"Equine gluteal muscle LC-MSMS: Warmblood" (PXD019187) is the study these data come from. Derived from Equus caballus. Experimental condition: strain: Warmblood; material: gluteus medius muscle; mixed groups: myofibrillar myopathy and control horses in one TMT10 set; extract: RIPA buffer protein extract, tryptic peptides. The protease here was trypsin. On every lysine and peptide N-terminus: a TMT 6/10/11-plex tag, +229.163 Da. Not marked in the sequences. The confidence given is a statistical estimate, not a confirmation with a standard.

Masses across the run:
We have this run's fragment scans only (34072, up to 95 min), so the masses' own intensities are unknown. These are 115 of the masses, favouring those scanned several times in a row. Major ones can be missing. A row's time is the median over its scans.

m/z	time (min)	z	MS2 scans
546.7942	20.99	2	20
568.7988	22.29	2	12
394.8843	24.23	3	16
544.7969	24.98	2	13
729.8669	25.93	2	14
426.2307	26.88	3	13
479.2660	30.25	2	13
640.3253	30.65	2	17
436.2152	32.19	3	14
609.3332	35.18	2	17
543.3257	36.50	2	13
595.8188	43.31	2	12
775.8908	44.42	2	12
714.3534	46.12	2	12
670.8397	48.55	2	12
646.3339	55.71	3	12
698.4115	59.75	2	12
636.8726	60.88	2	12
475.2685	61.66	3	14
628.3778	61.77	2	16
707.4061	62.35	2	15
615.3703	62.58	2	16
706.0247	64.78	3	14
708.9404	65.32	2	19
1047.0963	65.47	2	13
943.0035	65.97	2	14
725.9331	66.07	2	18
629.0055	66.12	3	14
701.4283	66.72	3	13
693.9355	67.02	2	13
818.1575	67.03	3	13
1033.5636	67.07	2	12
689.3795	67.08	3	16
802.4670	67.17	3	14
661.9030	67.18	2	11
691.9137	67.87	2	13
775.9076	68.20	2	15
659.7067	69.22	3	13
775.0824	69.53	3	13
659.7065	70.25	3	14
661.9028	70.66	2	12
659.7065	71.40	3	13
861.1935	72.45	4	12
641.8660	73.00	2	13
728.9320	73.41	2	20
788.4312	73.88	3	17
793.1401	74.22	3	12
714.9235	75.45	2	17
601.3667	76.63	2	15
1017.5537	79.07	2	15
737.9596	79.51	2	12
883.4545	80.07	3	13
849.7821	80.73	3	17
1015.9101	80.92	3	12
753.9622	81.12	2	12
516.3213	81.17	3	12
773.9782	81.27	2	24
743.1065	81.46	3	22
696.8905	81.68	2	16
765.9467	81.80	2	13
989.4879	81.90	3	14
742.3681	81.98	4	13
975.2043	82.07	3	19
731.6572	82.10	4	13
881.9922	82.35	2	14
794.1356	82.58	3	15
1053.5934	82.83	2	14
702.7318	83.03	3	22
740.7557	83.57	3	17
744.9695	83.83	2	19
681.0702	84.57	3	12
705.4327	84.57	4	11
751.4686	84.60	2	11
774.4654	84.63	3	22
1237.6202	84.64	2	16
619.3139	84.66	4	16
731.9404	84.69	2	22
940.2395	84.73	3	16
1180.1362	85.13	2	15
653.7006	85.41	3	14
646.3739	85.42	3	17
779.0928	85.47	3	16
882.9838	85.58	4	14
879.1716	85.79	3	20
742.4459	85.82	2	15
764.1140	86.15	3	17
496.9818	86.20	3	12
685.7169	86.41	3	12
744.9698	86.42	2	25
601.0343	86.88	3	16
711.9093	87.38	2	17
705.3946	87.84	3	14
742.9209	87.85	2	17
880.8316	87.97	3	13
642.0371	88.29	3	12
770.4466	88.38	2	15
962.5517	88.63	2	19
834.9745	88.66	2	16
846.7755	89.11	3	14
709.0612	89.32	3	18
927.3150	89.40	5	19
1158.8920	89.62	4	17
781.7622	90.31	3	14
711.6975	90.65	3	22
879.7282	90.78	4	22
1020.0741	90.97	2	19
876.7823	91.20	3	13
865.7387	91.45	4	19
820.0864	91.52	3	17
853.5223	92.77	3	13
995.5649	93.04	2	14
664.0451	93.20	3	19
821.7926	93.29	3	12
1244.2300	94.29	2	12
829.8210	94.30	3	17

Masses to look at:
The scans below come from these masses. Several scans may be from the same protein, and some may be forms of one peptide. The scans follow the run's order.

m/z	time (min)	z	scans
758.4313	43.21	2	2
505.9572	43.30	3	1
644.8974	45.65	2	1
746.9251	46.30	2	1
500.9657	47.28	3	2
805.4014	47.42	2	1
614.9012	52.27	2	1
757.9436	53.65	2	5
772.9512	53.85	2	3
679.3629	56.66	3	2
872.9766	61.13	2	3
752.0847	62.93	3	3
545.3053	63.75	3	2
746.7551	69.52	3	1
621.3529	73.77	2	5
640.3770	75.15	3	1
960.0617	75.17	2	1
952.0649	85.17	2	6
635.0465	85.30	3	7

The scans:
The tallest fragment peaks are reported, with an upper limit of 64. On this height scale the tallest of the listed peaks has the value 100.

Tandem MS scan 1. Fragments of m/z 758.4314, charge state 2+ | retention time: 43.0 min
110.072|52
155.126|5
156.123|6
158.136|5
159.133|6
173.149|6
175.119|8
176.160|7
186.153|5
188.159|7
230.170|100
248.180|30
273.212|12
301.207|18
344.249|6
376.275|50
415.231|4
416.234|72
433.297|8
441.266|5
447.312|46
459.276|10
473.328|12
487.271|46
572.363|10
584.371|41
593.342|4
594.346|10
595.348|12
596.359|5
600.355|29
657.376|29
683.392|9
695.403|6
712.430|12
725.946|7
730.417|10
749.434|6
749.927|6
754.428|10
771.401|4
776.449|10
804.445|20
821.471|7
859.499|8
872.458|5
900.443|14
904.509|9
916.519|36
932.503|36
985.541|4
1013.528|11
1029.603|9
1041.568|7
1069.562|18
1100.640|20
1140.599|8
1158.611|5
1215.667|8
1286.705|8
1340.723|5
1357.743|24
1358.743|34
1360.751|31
Ion assignments:
m/z 376.275: y1 +K
m/z 447.312: y2 +A
m/z 584.371: y3 +H
m/z 712.430: y4 +Q
m/z 859.499: y5 +F
m/z 916.519: y6 +G
m/z 1029.603: y7 +I
m/z 1100.640: y8 +A
m/z 1215.667: y9 +D
m/z 301.207: b1 +A
m/z 416.234: b2 +D
m/z 487.271: b3 +A
m/z 600.355: b4 +I
m/z 657.376: b5 +G
m/z 804.445: b6 +F
m/z 932.503: b7 +Q
m/z 1069.562: b8 +H
m/z 1140.599: b9 +A
m/z 695.403: y4-NH3
m/z 273.212: a1
m/z 459.276: a3
m/z 572.363: a4
m/z 776.449: a6
m/z 904.509: a7
m/z 1041.568: a8
m/z 749.434: p-H2O^2+
m/z 749.927: p-NH3^2+
m/z 110.072: Imm-H
m/z 230.170: intact tag
Possible identities:
1. ADAIGFQHAK (prob. 0.99)
Protein: Nebulin (NEB, F6U1P4)

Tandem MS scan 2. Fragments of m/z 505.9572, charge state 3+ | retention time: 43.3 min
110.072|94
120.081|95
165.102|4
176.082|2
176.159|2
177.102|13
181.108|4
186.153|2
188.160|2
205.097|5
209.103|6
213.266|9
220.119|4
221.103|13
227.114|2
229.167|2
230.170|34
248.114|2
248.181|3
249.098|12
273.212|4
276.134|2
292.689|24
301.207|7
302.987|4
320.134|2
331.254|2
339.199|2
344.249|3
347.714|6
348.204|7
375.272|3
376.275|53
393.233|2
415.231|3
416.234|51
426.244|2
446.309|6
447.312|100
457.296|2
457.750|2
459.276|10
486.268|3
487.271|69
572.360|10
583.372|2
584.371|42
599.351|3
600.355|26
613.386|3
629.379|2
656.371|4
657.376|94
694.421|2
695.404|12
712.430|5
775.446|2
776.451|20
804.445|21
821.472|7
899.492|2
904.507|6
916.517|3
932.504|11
Same neutral mass as scan 1, at another charge and at about the same time. Recurring here: scan 1's b5, b6, b7, y1, y2, y3, y4 and y6.
Ion assignments:
m/z 376.275: y1 +K
m/z 447.312: y2 +A
m/z 584.371: y3 +H
m/z 292.689: y3^2+
m/z 712.430: y4 +Q
m/z 916.517: y6 +GF
m/z 301.207: b1 +A
m/z 416.234: b2 +D
m/z 487.271: b3 +A
m/z 600.355: b4 +I
m/z 657.376: b5 +G
m/z 804.445: b6 +F
m/z 932.504: b7 +Q
m/z 694.421: y4-H2O
m/z 695.404: y4-NH3
m/z 348.204: y4-NH3^2+
m/z 899.492: y6-NH3
m/z 273.212: a1
m/z 459.276: a3
m/z 572.360: a4
m/z 629.379: a5
m/z 776.451: a6
m/z 904.507: a7
m/z 177.102: internal GF-CO
m/z 181.108: internal HA-CO
m/z 205.097: internal GF
m/z 209.103: internal HA
m/z 276.134: internal FQ
m/z 110.072: Imm-H
m/z 120.081: Imm-F
m/z 230.170: intact tag
Possible identities:
1. ADAIGFQHAK (prob. 0.99)
Protein: Nebulin (NEB, F6U1P4)

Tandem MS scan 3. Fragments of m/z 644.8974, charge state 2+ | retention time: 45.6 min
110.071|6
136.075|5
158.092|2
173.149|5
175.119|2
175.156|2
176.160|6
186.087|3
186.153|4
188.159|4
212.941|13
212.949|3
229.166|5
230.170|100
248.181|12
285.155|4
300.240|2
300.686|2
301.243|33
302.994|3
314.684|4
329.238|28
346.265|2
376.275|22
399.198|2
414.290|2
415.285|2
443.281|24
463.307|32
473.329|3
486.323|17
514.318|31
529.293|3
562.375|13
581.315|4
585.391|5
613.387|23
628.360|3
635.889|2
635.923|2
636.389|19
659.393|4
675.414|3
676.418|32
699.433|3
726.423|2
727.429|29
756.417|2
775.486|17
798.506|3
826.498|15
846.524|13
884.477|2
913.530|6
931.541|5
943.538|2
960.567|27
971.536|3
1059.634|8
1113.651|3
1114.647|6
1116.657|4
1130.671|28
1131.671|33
Ion assignments:
m/z 376.275: y1 +K
m/z 463.307: y2 +S
m/z 562.375: y3 +V
m/z 676.418: y4 +N
m/z 775.486: y5 +V
m/z 846.524: y6 +A
m/z 960.567: y7 +N
m/z 329.238: b1 +V
m/z 443.281: b2 +N
m/z 514.318: b3 +A
m/z 613.387: b4 +V
m/z 727.429: b5 +N
m/z 826.498: b6 +V
m/z 913.530: b7 +S
m/z 659.393: y4-NH3
m/z 943.538: y7-NH3
m/z 301.243: a1
m/z 415.285: a2
m/z 486.323: a3
m/z 585.391: a4
m/z 699.433: a5
m/z 798.506: a6
m/z 636.389: p-NH3^2+
m/z 158.092: internal NA-CO
m/z 186.087: internal NA
m/z 285.155: internal NAV
m/z 399.198: internal NAVN
m/z 230.170: intact tag
Possible identities:
1. VNAVNVSK (prob. 0.99)
Protein: Nebulin (NEB, F6U1P4)

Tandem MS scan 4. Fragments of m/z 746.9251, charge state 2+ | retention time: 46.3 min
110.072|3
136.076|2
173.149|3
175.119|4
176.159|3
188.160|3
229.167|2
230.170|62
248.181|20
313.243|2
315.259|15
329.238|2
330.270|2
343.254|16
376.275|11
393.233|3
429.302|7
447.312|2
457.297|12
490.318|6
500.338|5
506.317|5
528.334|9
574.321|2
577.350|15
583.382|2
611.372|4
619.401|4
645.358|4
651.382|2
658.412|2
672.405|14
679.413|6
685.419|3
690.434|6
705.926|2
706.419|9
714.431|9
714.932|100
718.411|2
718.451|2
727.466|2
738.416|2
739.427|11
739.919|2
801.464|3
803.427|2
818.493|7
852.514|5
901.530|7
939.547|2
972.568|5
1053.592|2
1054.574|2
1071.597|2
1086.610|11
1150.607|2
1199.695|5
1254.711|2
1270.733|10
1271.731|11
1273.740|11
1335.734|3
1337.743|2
Ion assignments:
m/z 376.275: y1 +K
m/z 490.318: y2 +N
m/z 577.350: y3 +S
m/z 690.434: y4 +I
m/z 818.493: y5 +Q
m/z 1150.607: y8 +NAM[+15.9949]
m/z 343.254: b1 +I
m/z 457.297: b2 +N
m/z 528.334: b3 +A
m/z 803.427: b5 +M[+15.9949]Q
m/z 801.464: y5-NH3
m/z 901.530: y6-CH4SO
m/z 972.568: y7-CH4SO
m/z 1086.610: y8-CH4SO
m/z 611.372: b4-CH4SO
m/z 739.427: b5-CH4SO
m/z 852.514: b6-CH4SO
m/z 939.547: b7-CH4SO
m/z 1053.592: b8-CH4SO
m/z 315.259: a1
m/z 429.302: a2
m/z 500.338: a3
m/z 714.932: p-CH4SO^2+
m/z 738.416: p-NH3^2+
m/z 230.170: intact tag
Possible identities:
1. INAM[+15.9949]QISNK (prob. 0.99)
Protein: Nebulin (NEB, F6U1P4)

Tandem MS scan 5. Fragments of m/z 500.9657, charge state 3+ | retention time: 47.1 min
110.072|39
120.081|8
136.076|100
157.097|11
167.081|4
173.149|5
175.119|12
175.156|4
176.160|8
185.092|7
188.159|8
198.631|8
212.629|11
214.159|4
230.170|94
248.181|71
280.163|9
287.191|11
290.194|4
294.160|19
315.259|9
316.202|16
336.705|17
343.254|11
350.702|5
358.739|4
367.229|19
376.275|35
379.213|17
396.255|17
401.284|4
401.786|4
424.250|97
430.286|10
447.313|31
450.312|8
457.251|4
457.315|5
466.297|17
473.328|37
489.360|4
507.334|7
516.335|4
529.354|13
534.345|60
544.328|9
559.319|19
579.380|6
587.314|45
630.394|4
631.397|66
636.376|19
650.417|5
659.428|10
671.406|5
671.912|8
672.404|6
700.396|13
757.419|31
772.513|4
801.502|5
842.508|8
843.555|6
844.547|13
Ion assignments:
m/z 376.275: y1 +K
m/z 447.313: y2 +A
m/z 534.345: y3 +S
m/z 631.397: y4 +P
m/z 316.202: y4^2+
m/z 801.502: y6 +GL
m/z 287.191: b1 +G
m/z 424.250: b2 +H
m/z 212.629: b2^2+
m/z 587.314: b3 +Y
m/z 294.160: b3^2+
m/z 700.396: b4 +I
m/z 350.702: b4^2+
m/z 757.419: b5 +G
m/z 379.213: b5^2+
m/z 430.286: y2-NH3
m/z 516.335: y3-H2O
m/z 396.255: a2
m/z 559.319: a3
m/z 672.404: a4
m/z 157.097: internal PS-CO
m/z 167.081: internal PS-H2O
m/z 185.092: internal PS
m/z 110.072: Imm-H
m/z 136.076: Imm-Y
m/z 230.170: intact tag
Possible identities:
1. GHYIGLPSAK (prob. 0.99)
Protein: Nebulin (NEB, F6U1P4)

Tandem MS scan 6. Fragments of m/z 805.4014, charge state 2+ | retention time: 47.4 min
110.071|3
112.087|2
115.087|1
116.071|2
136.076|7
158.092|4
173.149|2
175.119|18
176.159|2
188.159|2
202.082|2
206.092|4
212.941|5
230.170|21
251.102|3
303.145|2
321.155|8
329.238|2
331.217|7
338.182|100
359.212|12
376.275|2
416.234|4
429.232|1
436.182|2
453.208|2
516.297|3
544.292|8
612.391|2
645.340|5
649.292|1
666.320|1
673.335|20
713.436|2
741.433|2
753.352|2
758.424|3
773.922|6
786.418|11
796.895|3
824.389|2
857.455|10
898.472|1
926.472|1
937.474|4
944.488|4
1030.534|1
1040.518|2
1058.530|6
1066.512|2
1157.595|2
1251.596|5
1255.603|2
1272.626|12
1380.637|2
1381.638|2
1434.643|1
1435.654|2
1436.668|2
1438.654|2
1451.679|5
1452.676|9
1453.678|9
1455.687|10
Ion assignments:
m/z 175.119: y1 +R
m/z 338.182: y2 +Y
m/z 453.208: y3 +D
m/z 666.320: y5 +NV
m/z 753.352: y6 +S
m/z 824.389: y7 +A
m/z 937.474: y8 +L
m/z 1066.512: y9 +E
m/z 1251.596: y11 +GQ
m/z 359.212: b1 +E
m/z 416.234: b2 +G
m/z 544.292: b3 +Q
m/z 673.335: b4 +E
m/z 786.418: b5 +L
m/z 857.455: b6 +A
m/z 944.488: b7 +S
m/z 1058.530: b8 +N
m/z 1157.595: b9 +V
m/z 1272.626: b10 +D
m/z 158.092: y1-NH3
m/z 321.155: y2-NH3
m/z 436.182: y3-NH3
m/z 649.292: y5-NH3
m/z 926.472: b7-H2O
m/z 1040.518: b8-H2O
m/z 1255.603: b10-NH3
m/z 331.217: a1
m/z 516.297: a3
m/z 645.340: a4
m/z 758.424: a5
m/z 1030.534: a8
m/z 796.895: p-NH3^2+
m/z 202.082: internal SN
m/z 112.087: Imm-R-NH3
m/z 136.076: Imm-Y
m/z 230.170: intact tag
Possible identities:
1. EGQELASNVDYR (prob. 0.99)
Protein: Nebulin (NEB, F6U1P4)

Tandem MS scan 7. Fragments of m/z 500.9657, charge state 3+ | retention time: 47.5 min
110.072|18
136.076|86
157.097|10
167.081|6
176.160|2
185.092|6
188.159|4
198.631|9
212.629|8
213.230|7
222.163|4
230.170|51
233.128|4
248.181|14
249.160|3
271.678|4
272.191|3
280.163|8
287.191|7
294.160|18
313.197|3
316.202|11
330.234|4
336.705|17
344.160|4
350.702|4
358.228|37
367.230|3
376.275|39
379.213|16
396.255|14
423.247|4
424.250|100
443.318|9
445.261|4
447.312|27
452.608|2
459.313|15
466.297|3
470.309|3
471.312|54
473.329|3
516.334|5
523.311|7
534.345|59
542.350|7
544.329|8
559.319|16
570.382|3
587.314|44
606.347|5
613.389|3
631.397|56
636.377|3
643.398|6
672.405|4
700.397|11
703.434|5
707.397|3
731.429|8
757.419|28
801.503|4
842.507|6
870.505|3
The same precursor as scan 5 and at about the same time. The peaks in common include scan 5's b5, b5^2+, y1, y2, y3, y4, y4^2+ and y6.
Ion assignments:
m/z 376.275: y1 +K
m/z 447.312: y2 +A
m/z 534.345: y3 +S
m/z 631.397: y4 +P
m/z 316.202: y4^2+
m/z 801.503: y6 +GL
m/z 287.191: b1 +G
m/z 424.250: b2 +H
m/z 212.629: b2^2+
m/z 587.314: b3 +Y
m/z 294.160: b3^2+
m/z 700.397: b4 +I
m/z 350.702: b4^2+
m/z 757.419: b5 +G
m/z 379.213: b5^2+
m/z 870.505: b6 +L
m/z 516.334: y3-H2O
m/z 613.389: y4-H2O
m/z 396.255: a2
m/z 559.319: a3
m/z 672.405: a4
m/z 842.507: a6
m/z 157.097: internal PS-CO
m/z 167.081: internal PS-H2O
m/z 185.092: internal PS
m/z 110.072: Imm-H
m/z 136.076: Imm-Y
m/z 230.170: intact tag
Possible identities:
1. GHYIGLPSAK (prob. 0.99)
Protein: Nebulin (NEB, F6U1P4)

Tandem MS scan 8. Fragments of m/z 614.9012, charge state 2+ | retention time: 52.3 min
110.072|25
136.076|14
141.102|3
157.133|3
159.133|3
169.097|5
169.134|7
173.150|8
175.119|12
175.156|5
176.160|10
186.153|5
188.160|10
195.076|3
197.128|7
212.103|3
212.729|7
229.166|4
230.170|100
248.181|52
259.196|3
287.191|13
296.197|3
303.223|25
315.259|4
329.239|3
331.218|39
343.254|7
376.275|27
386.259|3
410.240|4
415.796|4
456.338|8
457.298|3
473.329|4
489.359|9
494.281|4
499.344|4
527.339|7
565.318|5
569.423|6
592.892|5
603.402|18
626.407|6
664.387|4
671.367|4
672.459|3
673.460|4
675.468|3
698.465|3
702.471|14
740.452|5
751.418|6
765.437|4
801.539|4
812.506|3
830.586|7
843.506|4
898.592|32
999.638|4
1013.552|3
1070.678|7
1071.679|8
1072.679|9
Ion assignments:
m/z 376.275: y1 +K
m/z 489.359: y2 +L
m/z 603.402: y3 +N
m/z 702.471: y4 +V
m/z 801.539: y5 +V
m/z 898.592: y6 +P
m/z 331.218: b1 +T
m/z 527.339: b3 +PV
m/z 626.407: b4 +V
m/z 740.452: b5 +N
m/z 303.223: a1
m/z 499.344: a3
m/z 296.197: internal PVV
m/z 410.240: internal PVVN
m/z 230.170: intact tag
Possible identities:
1. TPVVNLK (prob. 0.99)
Protein: Nebulin (NEB, F6U1P4)

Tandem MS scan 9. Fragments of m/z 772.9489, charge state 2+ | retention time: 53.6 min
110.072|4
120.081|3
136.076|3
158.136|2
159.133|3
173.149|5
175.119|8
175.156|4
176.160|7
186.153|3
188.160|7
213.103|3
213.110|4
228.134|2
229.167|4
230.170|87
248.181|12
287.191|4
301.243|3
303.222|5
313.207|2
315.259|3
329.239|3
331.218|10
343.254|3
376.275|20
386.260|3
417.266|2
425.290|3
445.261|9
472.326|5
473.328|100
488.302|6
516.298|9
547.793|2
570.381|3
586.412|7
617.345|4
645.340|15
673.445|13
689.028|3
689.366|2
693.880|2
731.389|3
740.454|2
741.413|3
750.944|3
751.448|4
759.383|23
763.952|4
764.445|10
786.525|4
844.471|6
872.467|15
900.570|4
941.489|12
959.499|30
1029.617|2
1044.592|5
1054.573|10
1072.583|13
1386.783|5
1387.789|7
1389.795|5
Ion assignments:
m/z 376.275: y1 +K
m/z 473.328: y2 +P
m/z 586.412: y3 +I
m/z 673.445: y4 +S
m/z 786.525: y5 +I
m/z 900.570: y6 +N
m/z 1029.617: y7 +E
m/z 331.218: b1 +T
m/z 445.261: b2 +N
m/z 516.298: b3 +A
m/z 645.340: b4 +E
m/z 759.383: b5 +N
m/z 872.467: b6 +I
m/z 959.499: b7 +S
m/z 1072.583: b8 +I
m/z 941.489: b7-H2O
m/z 1054.573: b8-H2O
m/z 303.222: a1
m/z 417.266: a2
m/z 488.302: a3
m/z 617.345: a4
m/z 731.389: a5
m/z 844.471: a6
m/z 1044.592: a8
m/z 763.952: p-H2O^2+
m/z 764.445: p-NH3^2+
m/z 228.134: internal NI
m/z 230.170: intact tag
Possible identities:
1. TNAENISIPK (prob. 0.99)
Protein: Nebulin (NEB, F6U1P4)

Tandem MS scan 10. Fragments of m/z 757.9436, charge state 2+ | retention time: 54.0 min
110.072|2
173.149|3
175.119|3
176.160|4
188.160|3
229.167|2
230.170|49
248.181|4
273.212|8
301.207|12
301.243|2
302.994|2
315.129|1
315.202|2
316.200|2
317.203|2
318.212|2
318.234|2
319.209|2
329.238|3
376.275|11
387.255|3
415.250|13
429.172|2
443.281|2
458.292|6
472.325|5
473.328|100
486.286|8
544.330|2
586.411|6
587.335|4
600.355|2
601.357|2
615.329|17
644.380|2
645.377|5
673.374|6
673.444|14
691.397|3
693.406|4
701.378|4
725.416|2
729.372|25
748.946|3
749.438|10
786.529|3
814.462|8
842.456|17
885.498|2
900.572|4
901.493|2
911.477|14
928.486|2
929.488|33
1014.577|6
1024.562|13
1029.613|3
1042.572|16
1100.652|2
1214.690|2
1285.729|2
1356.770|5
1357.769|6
Ion assignments:
m/z 376.275: y1 +K
m/z 473.328: y2 +P
m/z 586.411: y3 +I
m/z 673.444: y4 +S
m/z 786.529: y5 +I
m/z 900.572: y6 +N
m/z 1029.613: y7 +E
m/z 1100.652: y8 +A
m/z 1214.690: y9 +N
m/z 301.207: b1 +A
m/z 415.250: b2 +N
m/z 486.286: b3 +A
m/z 615.329: b4 +E
m/z 729.372: b5 +N
m/z 842.456: b6 +I
m/z 929.488: b7 +S
m/z 1042.572: b8 +I
m/z 911.477: b7-H2O
m/z 1024.562: b8-H2O
m/z 273.212: a1
m/z 387.255: a2
m/z 458.292: a3
m/z 587.335: a4
m/z 701.378: a5
m/z 814.462: a6
m/z 901.493: a7
m/z 1014.577: a8
m/z 748.946: p-H2O^2+
m/z 749.438: p-NH3^2+
m/z 315.129: internal NAE
m/z 429.172: internal NAEN
m/z 230.170: intact tag
Possible identities:
1. ANAENISIPK (prob. 0.99)
Protein: Nebulin (NEB, F6U1P4)

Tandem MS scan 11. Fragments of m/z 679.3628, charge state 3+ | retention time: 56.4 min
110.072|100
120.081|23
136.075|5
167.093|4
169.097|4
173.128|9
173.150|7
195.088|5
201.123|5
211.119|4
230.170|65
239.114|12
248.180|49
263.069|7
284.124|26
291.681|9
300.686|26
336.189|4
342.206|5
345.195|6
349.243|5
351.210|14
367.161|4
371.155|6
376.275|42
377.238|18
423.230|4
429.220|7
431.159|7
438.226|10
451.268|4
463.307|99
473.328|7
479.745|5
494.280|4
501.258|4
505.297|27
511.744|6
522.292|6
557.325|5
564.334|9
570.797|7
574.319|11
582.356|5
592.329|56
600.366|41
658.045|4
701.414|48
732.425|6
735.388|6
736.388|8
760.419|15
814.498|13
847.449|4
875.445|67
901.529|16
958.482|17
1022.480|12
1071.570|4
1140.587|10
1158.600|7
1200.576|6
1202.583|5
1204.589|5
Ion assignments:
m/z 376.275: y1 +K
m/z 463.307: y2 +S
m/z 600.366: y3 +H
m/z 300.686: y3^2+
m/z 701.414: y4 +T
m/z 351.210: y4^2+
m/z 814.498: y5 +I
m/z 901.529: y6 +S
m/z 451.268: y6^2+
m/z 377.238: b1 +F
m/z 505.297: b2 +Q
m/z 592.329: b3 +S
m/z 760.419: b5 +PA
m/z 875.445: b6 +D
m/z 1022.480: b7 +M[+15.9949]
m/z 582.356: y3-H2O
m/z 291.681: y3-H2O^2+
m/z 342.206: y4-H2O^2+
m/z 574.319: b3-H2O
m/z 958.482: b7-CH4SO
m/z 1071.570: b8-CH4SO
m/z 1158.600: b9-CH4SO
m/z 1204.589: b9-H2O
m/z 349.243: a1
m/z 564.334: a3
m/z 732.425: a5
m/z 847.449: a6
m/z 169.097: internal PA
m/z 173.128: internal LS-CO
m/z 201.123: internal LS
m/z 211.119: internal TH-CO
m/z 239.114: internal TH
m/z 263.069: internal DM[+15.9949]
m/z 284.124: internal PAD
m/z 371.155: internal SPAD
m/z 431.159: internal PADM[+15.9949]
m/z 110.072: Imm-H
m/z 120.081: Imm-F
m/z 230.170: intact tag
Possible identities:
1. FQSPADM[+15.9949]LSITHSK (prob. 0.99)
Protein: Nebulin (NEB, F6U1P4)

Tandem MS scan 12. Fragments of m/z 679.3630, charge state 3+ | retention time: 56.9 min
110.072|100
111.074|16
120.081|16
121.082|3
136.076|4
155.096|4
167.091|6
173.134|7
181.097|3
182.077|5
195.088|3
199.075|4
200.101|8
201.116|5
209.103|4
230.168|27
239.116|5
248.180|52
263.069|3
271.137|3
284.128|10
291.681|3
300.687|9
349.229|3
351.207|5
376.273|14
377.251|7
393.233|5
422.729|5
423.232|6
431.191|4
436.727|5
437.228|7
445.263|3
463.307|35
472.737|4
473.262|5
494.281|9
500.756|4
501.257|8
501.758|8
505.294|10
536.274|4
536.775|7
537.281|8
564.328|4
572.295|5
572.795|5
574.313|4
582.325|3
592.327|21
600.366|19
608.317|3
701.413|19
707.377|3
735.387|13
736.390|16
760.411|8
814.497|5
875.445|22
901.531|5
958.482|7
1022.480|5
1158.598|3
Same precursor as scan 11 and at about the same time. Shared peaks include scan 11's y1, y2, y3, y3^2+, y4, y4^2+, y5 and y6.
Ion assignments:
m/z 376.273: y1 +K
m/z 463.307: y2 +S
m/z 600.366: y3 +H
m/z 300.687: y3^2+
m/z 701.413: y4 +T
m/z 351.207: y4^2+
m/z 814.497: y5 +I
m/z 901.531: y6 +S
m/z 505.294: b2 +FQ
m/z 592.327: b3 +S
m/z 760.411: b5 +PA
m/z 875.445: b6 +D
m/z 1022.480: b7 +M[+15.9949]
m/z 291.681: y3-H2O^2+
m/z 574.313: b3-H2O
m/z 958.482: b7-CH4SO
m/z 1158.598: b9-CH4SO
m/z 564.328: a3
m/z 263.069: internal DM[+15.9949]
m/z 110.072: Imm-H
m/z 120.081: Imm-F
m/z 230.168: intact tag
m/z 111.074: Imm-H isotope
Possible identities:
1. FQSPADM[+15.9949]LSITHSK (prob. 0.99)
Protein: Nebulin (NEB, F6U1P4)

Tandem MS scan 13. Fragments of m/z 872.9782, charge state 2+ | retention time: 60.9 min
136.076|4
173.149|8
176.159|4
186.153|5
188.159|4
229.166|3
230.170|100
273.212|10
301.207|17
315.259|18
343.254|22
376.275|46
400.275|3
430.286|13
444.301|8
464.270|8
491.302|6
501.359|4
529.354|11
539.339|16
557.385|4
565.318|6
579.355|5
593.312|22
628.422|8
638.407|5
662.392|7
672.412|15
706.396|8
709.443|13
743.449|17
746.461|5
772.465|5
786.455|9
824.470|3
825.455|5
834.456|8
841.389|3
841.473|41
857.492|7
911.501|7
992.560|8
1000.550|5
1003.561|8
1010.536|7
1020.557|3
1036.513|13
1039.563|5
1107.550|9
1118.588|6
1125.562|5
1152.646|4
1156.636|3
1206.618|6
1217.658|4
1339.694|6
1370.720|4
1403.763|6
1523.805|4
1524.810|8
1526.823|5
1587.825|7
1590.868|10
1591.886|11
Ion assignments:
m/z 376.275: y1 +K
m/z 539.339: y2 +Y
m/z 638.407: y3 +V
m/z 709.443: y4 +A
m/z 824.470: y5 +D
m/z 911.501: y6 +S
m/z 1039.563: y7 +Q
m/z 1152.646: y8 +L
m/z 301.207: b1 +A
m/z 464.270: b2 +Y
m/z 593.312: b3 +E
m/z 706.396: b4 +L
m/z 834.456: b5 +Q
m/z 1036.513: b7 +SD
m/z 1107.550: b8 +A
m/z 1206.618: b9 +V
m/z 273.212: a1
m/z 565.318: a3
m/z 136.076: Imm-Y
m/z 230.170: intact tag
Possible identities:
1. AYELQSDAVYK (prob. 0.99)
Protein: Nebulin (NEB, F6U1P4)

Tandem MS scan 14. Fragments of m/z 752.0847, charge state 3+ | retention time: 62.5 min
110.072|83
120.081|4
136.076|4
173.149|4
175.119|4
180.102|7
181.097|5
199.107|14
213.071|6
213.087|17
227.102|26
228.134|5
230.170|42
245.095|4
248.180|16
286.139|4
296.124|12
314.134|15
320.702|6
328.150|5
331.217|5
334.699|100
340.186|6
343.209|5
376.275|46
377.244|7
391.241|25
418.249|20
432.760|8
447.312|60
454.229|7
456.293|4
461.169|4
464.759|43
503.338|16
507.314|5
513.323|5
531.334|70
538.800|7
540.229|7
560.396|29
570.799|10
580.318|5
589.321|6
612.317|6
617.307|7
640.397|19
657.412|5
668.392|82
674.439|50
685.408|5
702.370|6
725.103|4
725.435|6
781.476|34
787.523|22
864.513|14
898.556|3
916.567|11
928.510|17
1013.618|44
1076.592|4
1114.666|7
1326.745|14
Ion assignments:
m/z 376.275: y1 +K
m/z 447.312: y2 +A
m/z 560.396: y3 +L
m/z 674.439: y4 +N
m/z 787.523: y5 +I
m/z 916.567: y6 +E
m/z 1013.618: y7 +P
m/z 507.314: y7^2+
m/z 1114.666: y8 +T
m/z 1326.745: y10 +PD
m/z 331.217: b1 +T
m/z 418.249: b2 +S
m/z 531.334: b3 +I
m/z 668.392: b4 +H
m/z 334.699: b4^2+
m/z 781.476: b5 +I
m/z 391.241: b5^2+
m/z 928.510: b6 +M[+15.9949]
m/z 464.759: b6^2+
m/z 570.799: b8^2+ +PD
m/z 657.412: y4-NH3
m/z 898.556: y6-H2O
m/z 513.323: b3-H2O
m/z 864.513: b6-CH4SO
m/z 1076.592: b8-CH4SO
m/z 612.317: b9-H2O^2+
m/z 503.338: a3
m/z 640.397: a4
m/z 181.097: internal TP-H2O
m/z 199.107: internal TP
m/z 213.087: internal PD
m/z 227.102: internal PE
m/z 228.134: internal IN
m/z 245.095: internal M[+15.9949]P
m/z 296.124: internal PDT-H2O
m/z 314.134: internal PDT
m/z 328.150: internal TPE
m/z 340.186: internal PEI
m/z 454.229: internal PEIN
m/z 461.169: internal M[+15.9949]PDT
m/z 540.229: internal PDTPE
m/z 110.072: Imm-H
m/z 230.170: intact tag
Possible identities:
1. TSIHIM[+15.9949]PDTPEINLAK (prob. 0.99)
Protein: Nebulin (NEB, F6U1P4)

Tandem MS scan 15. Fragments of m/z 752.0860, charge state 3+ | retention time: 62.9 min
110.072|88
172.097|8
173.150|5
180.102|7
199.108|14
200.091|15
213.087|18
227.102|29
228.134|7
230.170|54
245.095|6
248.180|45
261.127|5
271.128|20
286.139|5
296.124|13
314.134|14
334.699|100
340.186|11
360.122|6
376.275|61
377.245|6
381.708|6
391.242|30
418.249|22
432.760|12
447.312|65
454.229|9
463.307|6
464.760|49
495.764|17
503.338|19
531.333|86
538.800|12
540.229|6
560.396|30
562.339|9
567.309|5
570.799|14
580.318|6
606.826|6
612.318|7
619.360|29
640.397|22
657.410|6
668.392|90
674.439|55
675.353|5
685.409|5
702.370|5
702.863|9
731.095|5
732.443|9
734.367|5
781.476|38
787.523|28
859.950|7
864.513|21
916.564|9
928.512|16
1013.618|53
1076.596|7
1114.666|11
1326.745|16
Same precursor as scan 14 and at about the same time. Shared peaks include scan 14's y2, y3, y4, y5, y6, y7, y8 and y10.
Ion assignments:
m/z 376.275: y1 +K
m/z 447.312: y2 +A
m/z 560.396: y3 +L
m/z 674.439: y4 +N
m/z 787.523: y5 +I
m/z 916.564: y6 +E
m/z 1013.618: y7 +P
m/z 1114.666: y8 +T
m/z 1326.745: y10 +PD
m/z 418.249: b2 +TS
m/z 531.333: b3 +I
m/z 668.392: b4 +H
m/z 334.699: b4^2+
m/z 781.476: b5 +I
m/z 391.242: b5^2+
m/z 928.512: b6 +M[+15.9949]
m/z 464.760: b6^2+
m/z 570.799: b8^2+ +PD
m/z 734.367: b11^2+ +TPE
m/z 657.410: y4-NH3
m/z 864.513: b6-CH4SO
m/z 1076.596: b8-CH4SO
m/z 612.318: b9-H2O^2+
m/z 503.338: a3
m/z 640.397: a4
m/z 199.108: internal TP
m/z 213.087: internal PD
m/z 227.102: internal PE
m/z 228.134: internal IN
m/z 245.095: internal M[+15.9949]P
m/z 261.127: internal IM[+15.9949]
m/z 296.124: internal PDT-H2O
m/z 314.134: internal PDT
m/z 340.186: internal PEI
m/z 360.122: internal M[+15.9949]PD
m/z 454.229: internal PEIN
m/z 540.229: internal PDTPE
m/z 567.309: internal PEINL
m/z 110.072: Imm-H
m/z 230.170: intact tag
Possible identities:
1. TSIHIM[+15.9949]PDTPEINLAK (prob. 0.99)
Protein: Nebulin (NEB, F6U1P4)

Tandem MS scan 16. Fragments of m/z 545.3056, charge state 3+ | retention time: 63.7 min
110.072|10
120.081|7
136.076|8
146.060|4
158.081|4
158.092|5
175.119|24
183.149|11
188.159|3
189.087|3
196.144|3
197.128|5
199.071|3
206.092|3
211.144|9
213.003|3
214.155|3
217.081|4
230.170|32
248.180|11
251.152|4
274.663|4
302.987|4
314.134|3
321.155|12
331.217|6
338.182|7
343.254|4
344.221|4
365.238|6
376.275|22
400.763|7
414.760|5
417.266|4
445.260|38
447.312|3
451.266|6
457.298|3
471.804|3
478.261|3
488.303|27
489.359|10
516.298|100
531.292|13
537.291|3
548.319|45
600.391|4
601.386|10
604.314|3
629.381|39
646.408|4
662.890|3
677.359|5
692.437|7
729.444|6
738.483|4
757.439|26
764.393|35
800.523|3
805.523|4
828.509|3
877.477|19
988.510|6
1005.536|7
Ion assignments:
m/z 175.119: y1 +R
m/z 338.182: y2 +Y
m/z 451.266: y3 +L
m/z 548.319: y4 +P
m/z 274.663: y4^2+
m/z 677.359: y5 +E
m/z 764.393: y6 +S
m/z 877.477: y7 +I
m/z 1005.536: y8 +Q
m/z 331.217: b1 +T
m/z 445.260: b2 +N
m/z 516.298: b3 +A
m/z 629.381: b4 +L
m/z 757.439: b5 +Q
m/z 158.092: y1-NH3
m/z 321.155: y2-NH3
m/z 531.292: y4-NH3
m/z 988.510: y8-NH3
m/z 417.266: a2
m/z 488.303: a3
m/z 601.386: a4
m/z 729.444: a5
m/z 183.149: internal PL-CO
m/z 189.087: internal SE-CO
m/z 199.071: internal SE-H2O
m/z 211.144: internal PL
m/z 217.081: internal SE
m/z 314.134: internal SEP
m/z 136.076: Imm-Y
m/z 230.170: intact tag
Possible identities:
1. TNALQISEPLYR (prob. 0.99)
Protein: Nebulin (NEB, F6U1P4)

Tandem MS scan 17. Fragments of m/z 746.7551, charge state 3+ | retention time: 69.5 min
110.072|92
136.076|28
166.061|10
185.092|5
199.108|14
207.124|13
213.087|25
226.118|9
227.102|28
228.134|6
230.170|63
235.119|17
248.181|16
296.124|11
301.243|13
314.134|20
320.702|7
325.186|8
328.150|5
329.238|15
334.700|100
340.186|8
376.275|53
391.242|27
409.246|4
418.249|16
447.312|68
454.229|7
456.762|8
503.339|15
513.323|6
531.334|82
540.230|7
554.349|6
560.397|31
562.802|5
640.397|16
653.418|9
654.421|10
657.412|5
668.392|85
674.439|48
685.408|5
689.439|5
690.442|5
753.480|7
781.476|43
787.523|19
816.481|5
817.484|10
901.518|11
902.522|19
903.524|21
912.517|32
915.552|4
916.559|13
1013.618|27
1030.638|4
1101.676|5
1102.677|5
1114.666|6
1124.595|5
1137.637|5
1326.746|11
Relative to scan 14, the neutral mass is about 15.99 Da lighter. The peaks in common include scan 14's y2, y3, y4, y5, y6, y7, y8 and y10. Shifted by that mass, divided by the ion's charge: that scan's b6 to 912.517, b6^2+ to 456.762, b8^2+ to 562.802.
Ion assignments:
m/z 376.275: y1 +K
m/z 447.312: y2 +A
m/z 560.397: y3 +L
m/z 674.439: y4 +N
m/z 787.523: y5 +I
m/z 916.559: y6 +E
m/z 1013.618: y7 +P
m/z 1114.666: y8 +T
m/z 1326.746: y10 +PD
m/z 418.249: b2 +TS
m/z 531.334: b3 +I
m/z 668.392: b4 +H
m/z 334.700: b4^2+
m/z 781.476: b5 +I
m/z 391.242: b5^2+
m/z 912.517: b6 +M
m/z 456.762: b6^2+
m/z 1124.595: b8 +PD
m/z 562.802: b8^2+
m/z 657.412: y4-NH3
m/z 513.323: b3-H2O
m/z 503.339: a3
m/z 640.397: a4
m/z 753.480: a5
m/z 185.092: internal PD-CO
m/z 199.108: internal TP
m/z 213.087: internal PD
m/z 227.102: internal PE
m/z 228.134: internal IN
m/z 296.124: internal PDT-H2O
m/z 314.134: internal PDT
m/z 328.150: internal TPE
m/z 340.186: internal PEI
m/z 454.229: internal PEIN
m/z 540.230: internal PDTPE
m/z 110.072: Imm-H
m/z 230.170: intact tag
Possible identities:
1. TSIHIMPDTPEINLAK (prob. 0.99)
Protein: Nebulin (NEB, F6U1P4)

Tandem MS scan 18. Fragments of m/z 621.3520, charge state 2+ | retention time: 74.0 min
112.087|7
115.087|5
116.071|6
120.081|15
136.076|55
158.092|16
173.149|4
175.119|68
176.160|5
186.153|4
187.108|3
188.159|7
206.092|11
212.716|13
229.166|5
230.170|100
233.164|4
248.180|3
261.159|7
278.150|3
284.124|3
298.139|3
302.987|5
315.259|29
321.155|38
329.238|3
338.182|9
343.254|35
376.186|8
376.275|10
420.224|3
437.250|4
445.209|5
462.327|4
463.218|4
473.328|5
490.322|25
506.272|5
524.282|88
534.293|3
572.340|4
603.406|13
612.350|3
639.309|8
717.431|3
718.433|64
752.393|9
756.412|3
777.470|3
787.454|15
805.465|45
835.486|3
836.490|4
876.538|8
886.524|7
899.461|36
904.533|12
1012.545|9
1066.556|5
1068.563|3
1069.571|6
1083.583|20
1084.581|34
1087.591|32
Ion assignments:
m/z 175.119: y1 +R
m/z 338.182: y2 +Y
m/z 437.250: y3 +V
m/z 524.282: y4 +S
m/z 639.309: y5 +D
m/z 752.393: y6 +L
m/z 899.461: y7 +F
m/z 343.254: b1 +I
m/z 490.322: b2 +F
m/z 603.406: b3 +L
m/z 718.433: b4 +D
m/z 805.465: b5 +S
m/z 904.533: b6 +V
m/z 158.092: y1-NH3
m/z 321.155: y2-NH3
m/z 420.224: y3-NH3
m/z 506.272: y4-H2O
m/z 787.454: b5-H2O
m/z 886.524: b6-H2O
m/z 315.259: a1
m/z 462.327: a2
m/z 777.470: a5
m/z 876.538: a6
m/z 612.350: p-H2O^2+
m/z 187.108: internal SV
m/z 233.164: internal FL-CO
m/z 261.159: internal FL
m/z 376.186: internal FLD
m/z 463.218: internal FLDS
m/z 112.087: Imm-R-NH3
m/z 120.081: Imm-F
m/z 136.076: Imm-Y
m/z 230.170: intact tag
Possible identities:
1. IFLDSVYR (prob. 0.99)
Protein: Nebulin (NEB, F6U1P4)

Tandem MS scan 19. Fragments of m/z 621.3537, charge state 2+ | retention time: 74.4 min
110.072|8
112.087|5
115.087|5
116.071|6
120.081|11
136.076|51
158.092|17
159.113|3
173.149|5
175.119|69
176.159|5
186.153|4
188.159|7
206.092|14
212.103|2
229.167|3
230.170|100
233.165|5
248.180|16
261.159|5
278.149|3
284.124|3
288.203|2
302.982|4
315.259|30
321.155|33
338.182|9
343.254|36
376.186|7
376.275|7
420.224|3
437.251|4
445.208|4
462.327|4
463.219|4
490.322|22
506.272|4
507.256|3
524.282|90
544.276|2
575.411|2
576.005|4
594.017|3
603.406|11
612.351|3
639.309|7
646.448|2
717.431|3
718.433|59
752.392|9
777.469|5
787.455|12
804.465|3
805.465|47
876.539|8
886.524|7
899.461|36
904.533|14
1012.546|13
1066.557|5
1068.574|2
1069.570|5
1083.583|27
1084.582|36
Same precursor as scan 18 and at about the same time. Recurring here: that scan's b6, y1, y2, y3, y4, y5, y6 and y7.
Ion assignments:
m/z 175.119: y1 +R
m/z 338.182: y2 +Y
m/z 437.251: y3 +V
m/z 524.282: y4 +S
m/z 639.309: y5 +D
m/z 752.392: y6 +L
m/z 899.461: y7 +F
m/z 343.254: b1 +I
m/z 490.322: b2 +F
m/z 603.406: b3 +L
m/z 718.433: b4 +D
m/z 805.465: b5 +S
m/z 904.533: b6 +V
m/z 158.092: y1-NH3
m/z 321.155: y2-NH3
m/z 420.224: y3-NH3
m/z 506.272: y4-H2O
m/z 507.256: y4-NH3
m/z 787.455: b5-H2O
m/z 886.524: b6-H2O
m/z 315.259: a1
m/z 462.327: a2
m/z 575.411: a3
m/z 777.469: a5
m/z 876.539: a6
m/z 612.351: p-H2O^2+
m/z 233.165: internal FL-CO
m/z 261.159: internal FL
m/z 376.186: internal FLD
m/z 463.219: internal FLDS
m/z 112.087: Imm-R-NH3
m/z 120.081: Imm-F
m/z 136.076: Imm-Y
m/z 230.170: intact tag
Possible identities:
1. IFLDSVYR (prob. 0.99)
Protein: Nebulin (NEB, F6U1P4)

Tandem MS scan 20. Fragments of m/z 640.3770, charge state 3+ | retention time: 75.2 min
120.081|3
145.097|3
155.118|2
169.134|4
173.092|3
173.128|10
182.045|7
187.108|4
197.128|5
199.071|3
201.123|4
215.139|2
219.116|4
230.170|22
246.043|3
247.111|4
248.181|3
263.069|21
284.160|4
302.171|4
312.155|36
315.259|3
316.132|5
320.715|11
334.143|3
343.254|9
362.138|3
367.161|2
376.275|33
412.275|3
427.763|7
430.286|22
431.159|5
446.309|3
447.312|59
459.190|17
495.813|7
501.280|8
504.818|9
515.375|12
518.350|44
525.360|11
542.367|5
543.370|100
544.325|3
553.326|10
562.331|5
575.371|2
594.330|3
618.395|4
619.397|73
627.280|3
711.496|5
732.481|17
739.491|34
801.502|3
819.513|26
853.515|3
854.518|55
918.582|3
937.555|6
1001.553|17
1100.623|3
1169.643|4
Ion assignments:
m/z 376.275: y1 +K
m/z 447.312: y2 +A
m/z 518.350: y3 +A
m/z 619.397: y4 +T
m/z 732.481: y5 +I
m/z 819.513: y6 +S
m/z 918.582: y7 +V
m/z 343.254: b1 +I
m/z 430.286: b2 +S
m/z 543.370: b3 +I
m/z 739.491: b5 +PV
m/z 854.518: b6 +D
m/z 1001.553: b7 +M[+15.9949]
m/z 1100.623: b8 +V
m/z 801.502: y6-H2O
m/z 412.275: b2-H2O
m/z 525.360: b3-H2O
m/z 937.555: b7-CH4SO
m/z 1169.643: b9-H2O
m/z 315.259: a1
m/z 515.375: a3
m/z 711.496: a5
m/z 145.097: internal TA-CO
m/z 169.134: internal PV-CO
m/z 173.092: internal TA
m/z 173.128: internal SI-CO
m/z 187.108: internal VS
m/z 197.128: internal PV
m/z 201.123: internal SI
m/z 215.139: internal IT
m/z 219.116: internal M[+15.9949]V-CO
m/z 247.111: internal M[+15.9949]V
m/z 263.069: internal DM[+15.9949]
m/z 284.160: internal SIT-H2O
m/z 302.171: internal SIT
m/z 312.155: internal PVD
m/z 316.132: internal M[+15.9949]VS-H2O
m/z 334.143: internal M[+15.9949]VS
m/z 362.138: internal VDM[+15.9949]
m/z 459.190: internal PVDM[+15.9949]
m/z 230.170: intact tag
Possible identities:
1. ISIPVDM[+15.9949]VSITAAK (prob. 0.99)
Protein: Nebulin (NEB, F6U1P4)

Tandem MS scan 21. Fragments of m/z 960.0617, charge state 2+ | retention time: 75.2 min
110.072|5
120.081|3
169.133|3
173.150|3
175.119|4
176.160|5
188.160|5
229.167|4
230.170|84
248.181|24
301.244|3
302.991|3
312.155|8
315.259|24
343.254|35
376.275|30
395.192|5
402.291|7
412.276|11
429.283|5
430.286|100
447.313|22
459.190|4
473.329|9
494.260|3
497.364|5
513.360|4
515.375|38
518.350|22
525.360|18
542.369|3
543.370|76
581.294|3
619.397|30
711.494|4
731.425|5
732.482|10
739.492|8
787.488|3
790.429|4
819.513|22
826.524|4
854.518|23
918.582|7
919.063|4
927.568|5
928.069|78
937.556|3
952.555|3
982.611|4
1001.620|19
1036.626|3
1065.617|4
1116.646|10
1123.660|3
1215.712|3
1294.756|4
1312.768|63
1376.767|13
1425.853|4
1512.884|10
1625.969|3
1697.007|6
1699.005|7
The same neutral mass as scan 20, in a different charge state and at about the same time. Shared peaks include that scan's b6, y1, y2, y3, y4, y5, y6 and y7.
Ion assignments:
m/z 376.275: y1 +K
m/z 447.313: y2 +A
m/z 518.350: y3 +A
m/z 619.397: y4 +T
m/z 732.482: y5 +I
m/z 819.513: y6 +S
m/z 918.582: y7 +V
m/z 1065.617: y8 +M[+15.9949]
m/z 1376.767: y11 +PVD
m/z 343.254: b1 +I
m/z 430.286: b2 +S
m/z 543.370: b3 +I
m/z 739.492: b5 +PV
m/z 854.518: b6 +D
m/z 1001.620: y8-CH4SO
m/z 1116.646: y9-CH4SO
m/z 1215.712: y10-CH4SO
m/z 1312.768: y11-CH4SO
m/z 1425.853: y12-CH4SO
m/z 1512.884: y13-CH4SO
m/z 412.276: b2-H2O
m/z 525.360: b3-H2O
m/z 937.556: b7-CH4SO
m/z 1036.626: b8-CH4SO
m/z 1123.660: b9-CH4SO
m/z 315.259: a1
m/z 402.291: a2
m/z 515.375: a3
m/z 711.494: a5
m/z 826.524: a6
m/z 928.069: p-CH4SO^2+
m/z 312.155: internal PVD
m/z 459.190: internal PVDM[+15.9949]
m/z 230.170: intact tag
Possible identities:
1. ISIPVDM[+15.9949]VSITAAK (prob. 0.99)
Protein: Nebulin (NEB, F6U1P4)

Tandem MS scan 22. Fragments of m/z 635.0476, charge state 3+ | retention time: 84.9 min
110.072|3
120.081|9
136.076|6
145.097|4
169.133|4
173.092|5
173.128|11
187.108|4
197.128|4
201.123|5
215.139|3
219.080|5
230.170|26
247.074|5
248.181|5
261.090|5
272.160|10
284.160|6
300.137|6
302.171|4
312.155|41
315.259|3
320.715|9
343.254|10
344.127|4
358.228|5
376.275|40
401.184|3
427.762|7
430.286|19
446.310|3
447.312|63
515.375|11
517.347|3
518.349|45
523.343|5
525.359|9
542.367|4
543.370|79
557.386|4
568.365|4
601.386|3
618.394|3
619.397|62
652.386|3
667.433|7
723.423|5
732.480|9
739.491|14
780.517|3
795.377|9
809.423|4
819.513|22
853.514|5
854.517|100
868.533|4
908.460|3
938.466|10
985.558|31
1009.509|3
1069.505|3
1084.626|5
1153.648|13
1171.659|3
Relative to scan 21, this peptide measures about 15.99 Da lighter. Recurring here: that scan's b5, b6, y1, y2, y3, y4, y5 and y6.
Ion assignments:
m/z 376.275: y1 +K
m/z 447.312: y2 +A
m/z 518.349: y3 +A
m/z 619.397: y4 +T
m/z 732.480: y5 +I
m/z 819.513: y6 +S
m/z 343.254: b1 +I
m/z 430.286: b2 +S
m/z 543.370: b3 +I
m/z 739.491: b5 +PV
m/z 854.517: b6 +D
m/z 985.558: b7 +M
m/z 1084.626: b8 +V
m/z 1171.659: b9 +S
m/z 601.386: y4-H2O
m/z 358.228: y5-NH3^2+
m/z 525.359: b3-H2O
m/z 1153.648: b9-H2O
m/z 315.259: a1
m/z 515.375: a3
m/z 145.097: internal TA-CO
m/z 169.133: internal PV-CO
m/z 173.092: internal TA
m/z 173.128: internal SI-CO
m/z 187.108: internal VS
m/z 197.128: internal PV
m/z 201.123: internal SI
m/z 215.139: internal IT
m/z 219.080: internal DM-CO
m/z 247.074: internal DM
m/z 284.160: internal SIT-H2O
m/z 302.171: internal SIT
m/z 312.155: internal PVD
m/z 230.170: intact tag
Possible identities:
1. ISIPVDMVSITAAK (prob. 0.99)
Protein: Nebulin (NEB, F6U1P4)
Probably co-isolated: SYLSEEMIAEFK [z=3] - y2 523.343, y3 652.386, y4 723.423, b5 809.423, b6 938.466, b7 1069.505

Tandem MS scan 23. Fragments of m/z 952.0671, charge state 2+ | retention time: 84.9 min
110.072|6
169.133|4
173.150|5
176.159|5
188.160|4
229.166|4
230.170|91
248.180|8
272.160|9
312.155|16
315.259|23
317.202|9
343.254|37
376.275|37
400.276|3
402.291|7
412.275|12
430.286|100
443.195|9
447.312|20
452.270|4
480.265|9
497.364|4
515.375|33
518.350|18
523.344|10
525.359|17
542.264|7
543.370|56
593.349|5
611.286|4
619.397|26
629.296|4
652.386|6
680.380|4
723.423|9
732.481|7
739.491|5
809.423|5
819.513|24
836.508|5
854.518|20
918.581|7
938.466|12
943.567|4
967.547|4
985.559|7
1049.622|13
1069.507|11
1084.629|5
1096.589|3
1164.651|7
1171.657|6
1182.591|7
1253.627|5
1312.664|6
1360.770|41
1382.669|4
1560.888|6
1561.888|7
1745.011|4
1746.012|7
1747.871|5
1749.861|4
Same neutral mass as scan 22, at another charge and at about the same time. Shared peaks include that scan's b8, b9, y1, y2, y3, y4, y5 and y6.
Ion assignments:
m/z 376.275: y1 +K
m/z 447.312: y2 +A
m/z 518.350: y3 +A
m/z 619.397: y4 +T
m/z 732.481: y5 +I
m/z 819.513: y6 +S
m/z 918.581: y7 +V
m/z 1049.622: y8 +M
m/z 1164.651: y9 +D
m/z 1360.770: y11 +PV
m/z 1560.888: y13 +SI
m/z 343.254: b1 +I
m/z 430.286: b2 +S
m/z 543.370: b3 +I
m/z 739.491: b5 +PV
m/z 854.518: b6 +D
m/z 985.559: b7 +M
m/z 1084.629: b8 +V
m/z 1171.657: b9 +S
m/z 412.275: b2-H2O
m/z 525.359: b3-H2O
m/z 836.508: b6-H2O
m/z 967.547: b7-H2O
m/z 315.259: a1
m/z 402.291: a2
m/z 515.375: a3
m/z 312.155: internal PVD
m/z 443.195: internal PVDM
m/z 542.264: internal PVDMV
m/z 629.296: internal PVDMVS
m/z 230.170: intact tag
m/z 1561.888: y13 isotope
Possible identities:
1. ISIPVDMVSITAAK (prob. 0.99)
Protein: Nebulin (NEB, F6U1P4)
Probably co-isolated: SYLSEEMIAEFK [z=2] - b2 480.265, y2 523.344, b3 593.349, y3 652.386, b4 680.380, y4 723.423, b5 809.423, b6 938.466, b7 1069.507, y7 1096.589, b8 1182.591, b9 1253.627, y9 1312.664, b10 1382.669

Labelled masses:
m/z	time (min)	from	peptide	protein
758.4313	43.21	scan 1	ADAIGFQHAK	NEB
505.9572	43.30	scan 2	ADAIGFQHAK	NEB
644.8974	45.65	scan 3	VNAVNVSK	NEB
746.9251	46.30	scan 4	INAM[+15.9949]QISNK	NEB
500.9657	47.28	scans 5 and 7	GHYIGLPSAK	NEB
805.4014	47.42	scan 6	EGQELASNVDYR	NEB
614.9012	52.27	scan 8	TPVVNLK	NEB
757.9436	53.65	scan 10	ANAENISIPK	NEB
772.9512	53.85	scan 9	TNAENISIPK	NEB
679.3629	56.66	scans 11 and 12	FQSPADM[+15.9949]LSITHSK	NEB
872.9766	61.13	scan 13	AYELQSDAVYK	NEB
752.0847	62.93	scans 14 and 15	TSIHIM[+15.9949]PDTPEINLAK	NEB
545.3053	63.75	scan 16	TNALQISEPLYR	NEB
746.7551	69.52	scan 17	TSIHIMPDTPEINLAK	NEB
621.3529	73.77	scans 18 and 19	IFLDSVYR	NEB
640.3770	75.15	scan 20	ISIPVDM[+15.9949]VSITAAK	NEB
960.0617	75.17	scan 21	ISIPVDM[+15.9949]VSITAAK	NEB
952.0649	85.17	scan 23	ISIPVDMVSITAAK	NEB
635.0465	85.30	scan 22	ISIPVDMVSITAAK	NEB

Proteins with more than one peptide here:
- Scans 1, 2, 3, 4, 5, 6, 7, 8, 9, 10, 11, 12, 13, 14, 15, 16, 17, 18, 19, 20, 21, 22 and 23: 14 peptides of Nebulin (NEB, F6U1P4). These scans cover residues 4410-4421, 4445-4453, 4471-4480, 4500-4509, 4540-4565, 4624-4638, 4653-4662, 4672-4695, 4782-4795, 5138-5147 and 5313-5323 of its 8067 residues.